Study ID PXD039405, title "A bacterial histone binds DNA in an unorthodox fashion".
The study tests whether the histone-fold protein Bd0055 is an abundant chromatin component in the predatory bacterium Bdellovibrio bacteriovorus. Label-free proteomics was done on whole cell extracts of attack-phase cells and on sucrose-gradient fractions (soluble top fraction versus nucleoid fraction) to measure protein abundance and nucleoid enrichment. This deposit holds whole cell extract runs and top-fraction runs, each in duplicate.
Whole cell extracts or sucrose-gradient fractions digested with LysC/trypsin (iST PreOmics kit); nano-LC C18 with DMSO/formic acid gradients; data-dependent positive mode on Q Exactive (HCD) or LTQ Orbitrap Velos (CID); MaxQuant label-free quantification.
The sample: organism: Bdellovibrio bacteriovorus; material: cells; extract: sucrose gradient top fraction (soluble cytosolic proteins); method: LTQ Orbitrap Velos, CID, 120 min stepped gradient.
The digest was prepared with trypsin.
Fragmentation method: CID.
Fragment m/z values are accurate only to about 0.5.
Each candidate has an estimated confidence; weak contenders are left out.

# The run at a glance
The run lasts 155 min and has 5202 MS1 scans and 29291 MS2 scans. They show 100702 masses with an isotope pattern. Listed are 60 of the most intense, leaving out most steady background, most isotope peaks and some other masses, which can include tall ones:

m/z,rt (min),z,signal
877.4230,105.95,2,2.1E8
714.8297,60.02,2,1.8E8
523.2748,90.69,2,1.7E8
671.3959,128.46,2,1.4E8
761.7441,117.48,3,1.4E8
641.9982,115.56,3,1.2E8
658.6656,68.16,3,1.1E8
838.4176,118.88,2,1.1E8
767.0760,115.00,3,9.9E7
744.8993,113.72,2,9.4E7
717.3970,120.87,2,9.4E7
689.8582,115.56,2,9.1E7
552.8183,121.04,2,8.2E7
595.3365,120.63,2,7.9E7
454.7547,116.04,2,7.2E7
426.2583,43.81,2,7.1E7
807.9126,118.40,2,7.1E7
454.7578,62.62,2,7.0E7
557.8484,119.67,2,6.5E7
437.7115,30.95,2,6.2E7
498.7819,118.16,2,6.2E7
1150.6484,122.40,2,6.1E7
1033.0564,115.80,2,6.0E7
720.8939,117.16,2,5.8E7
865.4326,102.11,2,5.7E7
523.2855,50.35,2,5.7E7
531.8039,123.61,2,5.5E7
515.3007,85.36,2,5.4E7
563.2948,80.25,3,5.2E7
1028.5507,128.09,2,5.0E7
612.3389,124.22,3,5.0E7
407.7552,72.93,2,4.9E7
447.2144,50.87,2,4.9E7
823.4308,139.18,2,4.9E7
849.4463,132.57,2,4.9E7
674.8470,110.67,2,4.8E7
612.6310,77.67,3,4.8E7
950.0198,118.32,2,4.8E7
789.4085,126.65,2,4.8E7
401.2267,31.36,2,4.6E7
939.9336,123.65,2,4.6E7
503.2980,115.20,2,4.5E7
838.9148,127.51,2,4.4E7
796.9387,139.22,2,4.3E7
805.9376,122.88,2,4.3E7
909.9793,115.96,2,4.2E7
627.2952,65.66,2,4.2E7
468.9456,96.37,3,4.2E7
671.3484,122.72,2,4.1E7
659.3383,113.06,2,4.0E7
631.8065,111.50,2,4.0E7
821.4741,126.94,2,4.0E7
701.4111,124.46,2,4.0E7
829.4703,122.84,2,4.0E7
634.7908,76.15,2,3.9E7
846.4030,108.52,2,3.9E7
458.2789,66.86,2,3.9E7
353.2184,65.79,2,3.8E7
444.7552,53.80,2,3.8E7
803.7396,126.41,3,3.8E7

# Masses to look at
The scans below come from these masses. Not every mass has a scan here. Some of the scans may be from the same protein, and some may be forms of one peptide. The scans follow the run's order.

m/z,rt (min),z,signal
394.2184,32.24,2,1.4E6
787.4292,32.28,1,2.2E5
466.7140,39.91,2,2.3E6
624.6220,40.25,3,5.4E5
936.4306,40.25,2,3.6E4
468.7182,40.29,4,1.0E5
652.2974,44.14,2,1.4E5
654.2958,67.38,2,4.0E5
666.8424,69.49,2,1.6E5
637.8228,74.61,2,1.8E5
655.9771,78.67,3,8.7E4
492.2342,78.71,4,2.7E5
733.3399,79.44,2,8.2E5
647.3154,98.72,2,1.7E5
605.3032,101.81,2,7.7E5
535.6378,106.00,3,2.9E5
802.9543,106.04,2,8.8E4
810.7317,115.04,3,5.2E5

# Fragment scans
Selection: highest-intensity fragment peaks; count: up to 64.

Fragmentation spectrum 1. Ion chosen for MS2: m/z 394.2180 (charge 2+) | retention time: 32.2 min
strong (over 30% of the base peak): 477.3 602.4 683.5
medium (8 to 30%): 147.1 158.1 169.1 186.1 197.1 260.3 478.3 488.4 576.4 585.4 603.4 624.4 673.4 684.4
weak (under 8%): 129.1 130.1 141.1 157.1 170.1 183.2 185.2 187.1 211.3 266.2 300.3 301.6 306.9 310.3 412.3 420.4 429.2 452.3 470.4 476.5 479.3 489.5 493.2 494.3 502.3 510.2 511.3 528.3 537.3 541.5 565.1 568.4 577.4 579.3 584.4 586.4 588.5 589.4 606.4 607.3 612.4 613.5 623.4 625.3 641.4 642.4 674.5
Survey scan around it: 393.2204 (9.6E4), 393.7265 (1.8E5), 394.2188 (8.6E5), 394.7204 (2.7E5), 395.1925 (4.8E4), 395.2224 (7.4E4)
Hits: {"NANEVLK": 0.99}
Protein: NADH dehydrogenase I chain G (nuoG, Q6MIR8)
Peaks accounted for: 147.1 is y1, 260.3 is y2, 488.4 is y4, 602.4 is y5, 673.4 is y6, 186.1 is b2, 300.3 is b3, 429.2 is b4, 528.3 is b5, 641.4 is b6, 129.1 is y1-H2O, 130.1 is y1-NH3, 470.4 is y4-H2O, 584.4 is y5-H2O, 585.4 is y5-NH3, 169.1 is b2-NH3, 510.2 is b5-H2O, 511.3 is b5-NH3, 623.4 is b6-H2O, 624.4 is b6-NH3, 158.1 is a2, 489.5 is y4 13C, 586.4 is y5-NH3 13C, 603.4 is y5 13C, 625.3 is b6-NH3 13C, 674.5 is y6 13C

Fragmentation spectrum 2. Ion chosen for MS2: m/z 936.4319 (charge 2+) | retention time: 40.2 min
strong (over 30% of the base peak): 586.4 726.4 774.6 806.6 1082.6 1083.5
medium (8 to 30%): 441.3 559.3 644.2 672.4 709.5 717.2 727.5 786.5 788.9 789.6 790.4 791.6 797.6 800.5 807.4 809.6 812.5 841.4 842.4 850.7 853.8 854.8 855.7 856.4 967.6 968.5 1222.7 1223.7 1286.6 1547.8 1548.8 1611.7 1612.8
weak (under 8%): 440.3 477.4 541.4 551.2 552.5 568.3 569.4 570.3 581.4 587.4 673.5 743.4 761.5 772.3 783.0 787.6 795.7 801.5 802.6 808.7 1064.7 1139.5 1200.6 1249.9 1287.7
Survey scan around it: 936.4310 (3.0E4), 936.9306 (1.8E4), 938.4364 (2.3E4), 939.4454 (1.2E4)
Hits: {"GDRTEIGTHDGM(+15.99)PLDNK": 0.99}
Protein: NADH dehydrogenase I chain G (nuoG, Q6MIR8)
Peaks accounted for: 586.4 is y5, 790.4 is y7, 1200.6 is y11, 850.7 is y15 2+, 559.3 is b5, 672.4 is b6, 967.6 is b9, 1082.6 is b10, 1139.5 is b11, 570.3 is b11 2+, 1286.6 is b12, 1611.7 is b15, 806.6 is b15 2+, 568.3 is y5-H2O, 541.4 is b5-H2O, 812.5 is b8-H2O, 587.4 is y5 13C, 673.5 is b6 13C, 791.6 is y7 13C, 968.5 is b9 13C, 1083.5 is b10 13C, 1287.7 is b12 13C, 1612.8 is b15 13C

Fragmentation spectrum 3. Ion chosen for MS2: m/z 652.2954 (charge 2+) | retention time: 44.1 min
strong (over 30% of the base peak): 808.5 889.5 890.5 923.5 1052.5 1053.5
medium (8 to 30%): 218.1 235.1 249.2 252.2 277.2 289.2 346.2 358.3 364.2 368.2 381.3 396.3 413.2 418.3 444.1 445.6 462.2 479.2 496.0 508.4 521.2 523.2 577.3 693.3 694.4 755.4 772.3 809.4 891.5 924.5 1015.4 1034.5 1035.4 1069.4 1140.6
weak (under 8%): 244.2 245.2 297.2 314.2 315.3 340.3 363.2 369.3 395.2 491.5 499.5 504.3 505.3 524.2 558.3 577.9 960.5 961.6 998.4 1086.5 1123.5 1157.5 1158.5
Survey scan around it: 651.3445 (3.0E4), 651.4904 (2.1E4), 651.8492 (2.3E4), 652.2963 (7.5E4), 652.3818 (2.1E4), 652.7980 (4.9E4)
Hits: {"NHEDYLNEAAK": 0.90}
Protein: TolA protein (Bd0676, Q6MQ11)
Peaks accounted for: 218.1 is y2, 289.2 is y3, 418.3 is y4, 808.5 is y7, 923.5 is y8, 462.2 is y8 2+, 1052.5 is y9, 252.2 is b2, 381.3 is b3, 772.3 is b6, 1015.4 is b8, 508.4 is b8 2+, 1086.5 is b9, 1157.5 is b10, 314.2 is y6-H2O 2+, 1034.5 is y9-H2O, 235.1 is b2-NH3, 363.2 is b3-H2O, 364.2 is b3-NH3, 479.2 is b4-NH3, 755.4 is b6-NH3, 998.4 is b8-NH3, 1069.4 is b9-NH3, 809.4 is y7 13C, 924.5 is y8 13C, 1035.4 is y9-H2O 13C, 1053.5 is y9 13C, 1158.5 is b10 13C

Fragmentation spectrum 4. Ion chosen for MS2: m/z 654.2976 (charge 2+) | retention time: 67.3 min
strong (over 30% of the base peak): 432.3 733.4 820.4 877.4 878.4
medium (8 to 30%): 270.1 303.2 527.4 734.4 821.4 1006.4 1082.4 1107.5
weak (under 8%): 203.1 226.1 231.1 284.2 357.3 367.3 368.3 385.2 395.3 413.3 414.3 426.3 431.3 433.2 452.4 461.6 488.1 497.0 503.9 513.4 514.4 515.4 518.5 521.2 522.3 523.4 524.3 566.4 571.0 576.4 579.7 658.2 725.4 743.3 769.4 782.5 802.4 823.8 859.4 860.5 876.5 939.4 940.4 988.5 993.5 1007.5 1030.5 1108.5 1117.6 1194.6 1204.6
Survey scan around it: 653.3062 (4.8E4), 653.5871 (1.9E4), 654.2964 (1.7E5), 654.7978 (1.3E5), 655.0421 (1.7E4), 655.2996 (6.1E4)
Hits: {"LSTEGSWDEGAR": 0.99}
Protein: AsmA-like C-terminal domain-containing protein (Bd2199, Q6ML23)
Peaks accounted for: 303.2 is y3, 432.3 is y4, 733.4 is y6, 367.3 is y6 2+, 820.4 is y7, 877.4 is y8, 1006.4 is y9, 1107.5 is y10, 1194.6 is y11, 431.3 is b4, 876.5 is b8, 414.3 is y4-H2O, 802.4 is y7-H2O, 859.4 is y8-H2O, 284.2 is b3-H2O, 413.3 is b4-H2O, 743.3 is b7-H2O, 433.2 is y4 13C, 734.4 is y6 13C, 821.4 is y7 13C, 878.4 is y8 13C, 1007.5 is y9 13C, 1108.5 is y10 13C

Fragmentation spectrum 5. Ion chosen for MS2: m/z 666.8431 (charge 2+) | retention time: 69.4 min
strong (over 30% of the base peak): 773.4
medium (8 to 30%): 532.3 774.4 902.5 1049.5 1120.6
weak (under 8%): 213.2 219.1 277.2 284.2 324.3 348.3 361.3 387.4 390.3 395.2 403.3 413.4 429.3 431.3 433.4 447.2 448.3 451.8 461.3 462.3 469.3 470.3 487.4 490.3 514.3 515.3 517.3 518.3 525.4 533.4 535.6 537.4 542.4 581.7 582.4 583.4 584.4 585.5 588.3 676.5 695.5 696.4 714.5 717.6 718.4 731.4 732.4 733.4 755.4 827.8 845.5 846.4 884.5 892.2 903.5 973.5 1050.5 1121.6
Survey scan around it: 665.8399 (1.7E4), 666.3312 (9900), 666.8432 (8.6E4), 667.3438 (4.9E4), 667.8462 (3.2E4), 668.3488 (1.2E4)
Hits: {"IVAFEPGGEQGTK": 0.99}
Protein: Probable chemoreceptor glutamine deamidase CheD (cheD, Q6MJE9)
Peaks accounted for: 433.4 is y4, 676.5 is y7, 773.4 is y8, 387.4 is y8 2+, 902.5 is y9, 451.8 is y9 2+, 1049.5 is y10, 525.4 is y10 2+, 1120.6 is y11, 213.2 is b2, 284.2 is b3, 431.3 is b4, 884.5 is y9-H2O, 542.4 is b5-H2O, 403.3 is a4, 532.3 is a5, 774.4 is y8 13C, 903.5 is y9 13C, 1050.5 is y10 13C, 1121.6 is y11 13C

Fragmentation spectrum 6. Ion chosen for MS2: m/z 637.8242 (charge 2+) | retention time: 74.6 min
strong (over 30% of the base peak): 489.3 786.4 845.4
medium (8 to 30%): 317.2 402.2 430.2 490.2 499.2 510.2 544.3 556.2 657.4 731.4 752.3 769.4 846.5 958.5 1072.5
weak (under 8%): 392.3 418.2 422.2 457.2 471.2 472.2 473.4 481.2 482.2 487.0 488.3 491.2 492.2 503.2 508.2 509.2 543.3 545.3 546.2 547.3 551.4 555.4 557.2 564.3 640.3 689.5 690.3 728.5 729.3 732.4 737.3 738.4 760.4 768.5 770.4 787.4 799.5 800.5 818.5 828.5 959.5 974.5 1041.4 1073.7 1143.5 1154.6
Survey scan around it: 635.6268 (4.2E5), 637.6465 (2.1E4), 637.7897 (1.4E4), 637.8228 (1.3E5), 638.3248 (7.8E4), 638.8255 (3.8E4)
Hits: {"MANINLEPGTSK": 0.99}
Protein: Predicted Zn-dependent protease (Bd0700, Q6MPY8)
Peaks accounted for: 392.3 is y4, 489.3 is y5, 731.4 is y7, 845.4 is y8, 958.5 is y9, 1072.5 is y10, 1143.5 is y11, 430.2 is b4, 544.3 is b5, 657.4 is b6, 786.4 is b7, 1041.4 is b10, 828.5 is y8-NH3, 640.3 is b6-NH3, 769.4 is b7-NH3, 402.2 is a4, 317.2 is b3 or y3-H2O, 490.2 is y5 13C, 545.3 is b5 13C, 732.4 is y7 13C, 770.4 is b7-NH3 13C, 787.4 is b7 13C, 846.5 is y8 13C, 959.5 is y9 13C, 1073.7 is y10 13C

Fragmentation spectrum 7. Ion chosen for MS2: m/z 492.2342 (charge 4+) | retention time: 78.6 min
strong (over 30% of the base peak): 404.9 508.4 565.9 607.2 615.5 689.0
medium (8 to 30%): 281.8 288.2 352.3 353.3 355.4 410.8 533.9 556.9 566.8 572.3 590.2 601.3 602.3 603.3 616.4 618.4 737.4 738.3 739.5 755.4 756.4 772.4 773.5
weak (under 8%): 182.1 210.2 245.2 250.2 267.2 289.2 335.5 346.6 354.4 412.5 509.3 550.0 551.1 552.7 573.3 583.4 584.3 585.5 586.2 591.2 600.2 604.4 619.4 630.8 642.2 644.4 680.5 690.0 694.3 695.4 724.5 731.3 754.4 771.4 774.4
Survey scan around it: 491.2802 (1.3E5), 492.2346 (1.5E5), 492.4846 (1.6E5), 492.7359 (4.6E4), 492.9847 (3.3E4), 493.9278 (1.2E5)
Hits: {"FYHAAFVDM(+15.99)HLEPGSTK": 0.99}
Protein: Transcriptional regulator (dctD, Q6MJ90)
Peaks accounted for: 618.4 is y6, 731.3 is y7, 508.4 is y9 2+, 565.9 is y10 2+, 615.5 is y11 2+, 410.8 is y11 3+, 689.0 is y12 2+, 724.5 is y13 2+, 607.2 is y16 3+, 590.2 is b5, 737.4 is b6, 556.9 is y10-H2O 2+, 572.3 is b5-H2O, 573.3 is b5-H2O 13C, 591.2 is b5 13C, 619.4 is y6 13C, 738.3 is b6 13C

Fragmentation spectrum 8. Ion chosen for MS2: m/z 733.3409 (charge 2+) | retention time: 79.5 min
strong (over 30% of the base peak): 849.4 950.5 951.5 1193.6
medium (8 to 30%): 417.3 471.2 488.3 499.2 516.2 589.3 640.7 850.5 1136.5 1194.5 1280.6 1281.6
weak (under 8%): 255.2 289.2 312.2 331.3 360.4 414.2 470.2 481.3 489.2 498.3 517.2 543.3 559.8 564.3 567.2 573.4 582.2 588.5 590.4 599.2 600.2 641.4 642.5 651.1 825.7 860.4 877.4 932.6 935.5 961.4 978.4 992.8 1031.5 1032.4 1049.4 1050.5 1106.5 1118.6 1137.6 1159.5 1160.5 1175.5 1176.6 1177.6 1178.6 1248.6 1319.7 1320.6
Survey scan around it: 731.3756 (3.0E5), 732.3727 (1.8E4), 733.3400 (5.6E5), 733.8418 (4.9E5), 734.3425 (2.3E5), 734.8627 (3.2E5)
Hits: {"NASGWTEMTAGAAAK": 0.99}
Protein: NADH dehydrogenase I chain G (nuoG, Q6MIR8)
Peaks accounted for: 289.2 is y3, 417.3 is y5, 488.3 is y6, 589.3 is y7, 849.4 is y9, 950.5 is y10, 1136.5 is y11, 1193.6 is y12, 1280.6 is y13, 640.7 is y13 2+, 516.2 is b5, 877.4 is b8, 978.4 is b9, 1049.4 is b10, 1106.5 is b11, 1177.6 is b12, 1248.6 is b13, 1319.7 is b14, 470.2 is y6-H2O, 471.2 is y6-NH3, 1175.5 is y12-H2O, 255.2 is b3-H2O, 312.2 is b4-H2O, 498.3 is b5-H2O, 499.2 is b5-NH3, 599.2 is b6-H2O, 600.2 is b6-NH3, 860.4 is b8-NH3, 961.4 is b9-NH3, 1031.5 is b10-H2O, 1159.5 is b12-H2O, 1160.5 is b12-NH3, 489.2 is y6 13C, 517.2 is b5 13C, 590.4 is y7 13C, 850.5 is y9 13C, 951.5 is y10 13C, 1050.5 is b10 13C, 1137.6 is y11 13C, 1178.6 is b12 13C, 1194.5 is y12 13C, 1281.6 is y13 13C, 1320.6 is b14 13C

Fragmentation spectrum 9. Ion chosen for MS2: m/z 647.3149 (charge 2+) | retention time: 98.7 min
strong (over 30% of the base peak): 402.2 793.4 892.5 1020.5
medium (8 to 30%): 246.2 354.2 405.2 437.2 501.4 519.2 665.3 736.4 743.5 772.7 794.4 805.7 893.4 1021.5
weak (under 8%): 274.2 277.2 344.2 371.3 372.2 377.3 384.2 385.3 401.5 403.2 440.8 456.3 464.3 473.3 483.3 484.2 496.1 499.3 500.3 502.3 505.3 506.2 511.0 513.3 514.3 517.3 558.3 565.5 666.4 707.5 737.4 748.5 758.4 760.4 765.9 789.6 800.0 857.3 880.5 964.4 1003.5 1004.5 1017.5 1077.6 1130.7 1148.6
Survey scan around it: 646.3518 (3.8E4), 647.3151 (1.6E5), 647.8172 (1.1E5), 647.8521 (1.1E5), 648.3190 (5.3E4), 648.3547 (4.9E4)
Hits: {"C(+57.02)LQVGAEVFDR": 0.99}
Protein: Predicted Zn-dependent protease (Bd0700, Q6MPY8)
Peaks accounted for: 437.2 is y3, 665.3 is y5, 736.4 is y6, 793.4 is y7, 892.5 is y8, 1020.5 is y9, 274.2 is b2, 402.2 is b3, 501.4 is b4, 558.3 is b5, 758.4 is b7, 1004.5 is b9, 519.2 is y4-NH3, 1003.5 is y9-NH3, 384.2 is b3-H2O, 385.3 is b3-NH3, 483.3 is b4-H2O, 484.2 is b4-NH3, 246.2 is a2, 473.3 is a4, 403.2 is b3 13C, 502.3 is b4 13C, 666.4 is y5 13C, 737.4 is y6 13C, 794.4 is y7 13C, 893.4 is y8 13C, 1021.5 is y9 13C

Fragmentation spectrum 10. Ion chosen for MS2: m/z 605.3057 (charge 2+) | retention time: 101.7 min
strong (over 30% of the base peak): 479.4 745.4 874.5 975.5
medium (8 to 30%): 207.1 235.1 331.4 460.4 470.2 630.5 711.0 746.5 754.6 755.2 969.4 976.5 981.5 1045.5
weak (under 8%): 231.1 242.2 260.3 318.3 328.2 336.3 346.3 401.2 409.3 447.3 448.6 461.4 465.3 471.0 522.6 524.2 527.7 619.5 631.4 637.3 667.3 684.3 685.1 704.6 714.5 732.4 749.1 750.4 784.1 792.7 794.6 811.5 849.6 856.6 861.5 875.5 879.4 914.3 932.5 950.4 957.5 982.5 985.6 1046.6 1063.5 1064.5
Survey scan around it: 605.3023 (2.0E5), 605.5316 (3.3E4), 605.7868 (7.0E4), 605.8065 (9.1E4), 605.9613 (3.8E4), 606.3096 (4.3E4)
Hits: {"SFTEDGLEALK": 0.99}
Protein: Transcriptional regulator (dctD, Q6MJ90)
Peaks accounted for: 260.3 is y2, 331.4 is y3, 460.4 is y4, 630.5 is y6, 745.4 is y7, 874.5 is y8, 975.5 is y9, 235.1 is b2, 336.3 is b3, 465.3 is b4, 637.3 is b6, 750.4 is b7, 879.4 is b8, 950.4 is b9, 1063.5 is b10, 242.2 is y2-H2O, 856.6 is y8-H2O, 957.5 is y9-H2O, 479.4 is y9-H2O 2+, 318.3 is b3-H2O, 447.3 is b4-H2O, 732.4 is b7-H2O, 861.5 is b8-H2O, 932.5 is b9-H2O, 1045.5 is b10-H2O, 207.1 is a2, 461.4 is y4 13C, 631.4 is y6 13C, 746.5 is y7 13C, 875.5 is y8 13C, 976.5 is y9 13C, 1046.6 is b10-H2O 13C, 1064.5 is b10 13C

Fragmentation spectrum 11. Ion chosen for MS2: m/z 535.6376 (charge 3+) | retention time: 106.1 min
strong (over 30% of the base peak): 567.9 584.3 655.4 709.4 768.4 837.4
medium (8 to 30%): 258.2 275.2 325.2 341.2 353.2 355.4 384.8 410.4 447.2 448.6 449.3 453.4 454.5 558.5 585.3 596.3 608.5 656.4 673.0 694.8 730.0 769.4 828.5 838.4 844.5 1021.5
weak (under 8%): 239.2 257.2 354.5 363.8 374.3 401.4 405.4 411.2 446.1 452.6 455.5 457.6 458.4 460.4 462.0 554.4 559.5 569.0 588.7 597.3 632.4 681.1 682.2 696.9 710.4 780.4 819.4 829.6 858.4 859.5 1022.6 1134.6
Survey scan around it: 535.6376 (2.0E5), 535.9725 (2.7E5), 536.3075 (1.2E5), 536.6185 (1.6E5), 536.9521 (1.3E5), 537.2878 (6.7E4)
Hits: {"THIDELQLALPVQK": 0.99}
Protein: AsmA-like C-terminal domain-containing protein (Bd2199, Q6ML23)
Peaks accounted for: 275.2 is y2, 374.3 is y3, 584.3 is y5, 655.4 is y6, 768.4 is y7, 384.8 is y7 2+, 448.6 is y8 2+, 239.2 is b2, 596.3 is b5, 709.4 is b6, 355.4 is b6 2+, 837.4 is b7, 1021.5 is b9, 1134.6 is b10, 567.9 is b10 2+, 730.0 is b13 2+, 257.2 is y2-H2O, 258.2 is y2-NH3, 819.4 is b7-H2O, 410.4 is b7-H2O 2+, 585.3 is y5 13C, 597.3 is b5 13C, 656.4 is y6 13C, 710.4 is b6 13C, 769.4 is y7 13C, 838.4 is b7 13C, 1022.6 is b9 13C

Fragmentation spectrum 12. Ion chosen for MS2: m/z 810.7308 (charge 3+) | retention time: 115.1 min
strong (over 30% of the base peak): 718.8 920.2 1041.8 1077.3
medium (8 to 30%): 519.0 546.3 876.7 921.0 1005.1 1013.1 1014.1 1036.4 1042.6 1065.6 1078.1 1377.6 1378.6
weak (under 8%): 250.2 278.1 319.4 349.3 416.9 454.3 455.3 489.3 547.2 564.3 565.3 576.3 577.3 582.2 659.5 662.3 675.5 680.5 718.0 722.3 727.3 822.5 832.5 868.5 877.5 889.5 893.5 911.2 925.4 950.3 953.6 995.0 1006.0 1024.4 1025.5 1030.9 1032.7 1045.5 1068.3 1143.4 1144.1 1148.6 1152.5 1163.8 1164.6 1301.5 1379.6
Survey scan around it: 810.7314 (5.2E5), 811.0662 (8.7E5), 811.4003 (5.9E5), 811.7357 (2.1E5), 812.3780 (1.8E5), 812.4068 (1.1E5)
Hits: {"NYAGWSFVKPEDFGHLQYGSK": 0.90}
Protein: Predicted Zn-dependent protease (Bd0700, Q6MPY8)
Peaks accounted for: 582.2 is y5, 832.5 is y7, 889.5 is y8, 519.0 is y9 2+, 1377.6 is y12, 876.7 is y15 2+, 920.2 is y16 2+, 1013.1 is y17 2+, 1041.8 is y18 2+, 1077.3 is y19 2+, 718.8 is y19 3+, 278.1 is b2, 349.3 is b3, 925.4 is b8, 868.5 is b15 2+, 662.3 is b6-NH3, 1036.4 is y9 or b9-NH3, 1378.6 is y12 13C

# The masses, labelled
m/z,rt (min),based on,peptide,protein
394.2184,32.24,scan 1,NANEVLK,nuoG
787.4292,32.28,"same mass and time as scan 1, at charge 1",NANEVLK,nuoG
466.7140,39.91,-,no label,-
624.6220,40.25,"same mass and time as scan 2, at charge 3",GDRTEIGTHDGM(+15.99)PLDNK,nuoG
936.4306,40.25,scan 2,GDRTEIGTHDGM(+15.99)PLDNK,nuoG
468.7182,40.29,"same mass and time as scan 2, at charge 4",GDRTEIGTHDGM(+15.99)PLDNK,nuoG
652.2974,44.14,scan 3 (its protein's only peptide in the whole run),NHEDYLNEAAK,TolA protein (Q6MQ11) (rests on one peptide)
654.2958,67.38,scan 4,LSTEGSWDEGAR,AsmA-like C-terminal domain-containing protein (Q6ML23)
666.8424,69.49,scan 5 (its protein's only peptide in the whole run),IVAFEPGGEQGTK,cheD (rests on one peptide)
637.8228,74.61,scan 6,MANINLEPGTSK,Predicted Zn-dependent protease (Q6MPY8)
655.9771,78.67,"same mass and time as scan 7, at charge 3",FYHAAFVDM(+15.99)HLEPGSTK,dctD
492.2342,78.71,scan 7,FYHAAFVDM(+15.99)HLEPGSTK,dctD
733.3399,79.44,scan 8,NASGWTEMTAGAAAK,nuoG
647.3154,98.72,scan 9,C(+57.02)LQVGAEVFDR,Predicted Zn-dependent protease (Q6MPY8)
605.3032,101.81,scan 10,SFTEDGLEALK,dctD
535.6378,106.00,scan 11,THIDELQLALPVQK,AsmA-like C-terminal domain-containing protein (Q6ML23)
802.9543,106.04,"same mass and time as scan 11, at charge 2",THIDELQLALPVQK,AsmA-like C-terminal domain-containing protein (Q6ML23)
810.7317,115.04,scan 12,NYAGWSFVKPEDFGHLQYGSK,Predicted Zn-dependent protease (Q6MPY8)

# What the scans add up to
- Scans 1, 2 and 8: 3 peptides of NADH dehydrogenase I chain G (nuoG, Q6MIR8). These scans cover residues 150-166 and 259-280 of its 504 residues.
- Scans 4 and 11: 2 peptides of AsmA-like C-terminal domain-containing protein (Bd2199, Q6ML23). These scans cover residues 469-482 and 606-617 of its 651 residues.
- Scans 6, 9 and 12: 3 peptides of Predicted Zn-dependent protease (Bd0700, Q6MPY8). These scans cover residues 194-204, 264-284 and 355-366 of its 473 residues.
- Scans 7 and 10: 2 peptides of Transcriptional regulator (dctD, Q6MJ90). These scans cover residues 46-62 and 335-345 of its 452 residues.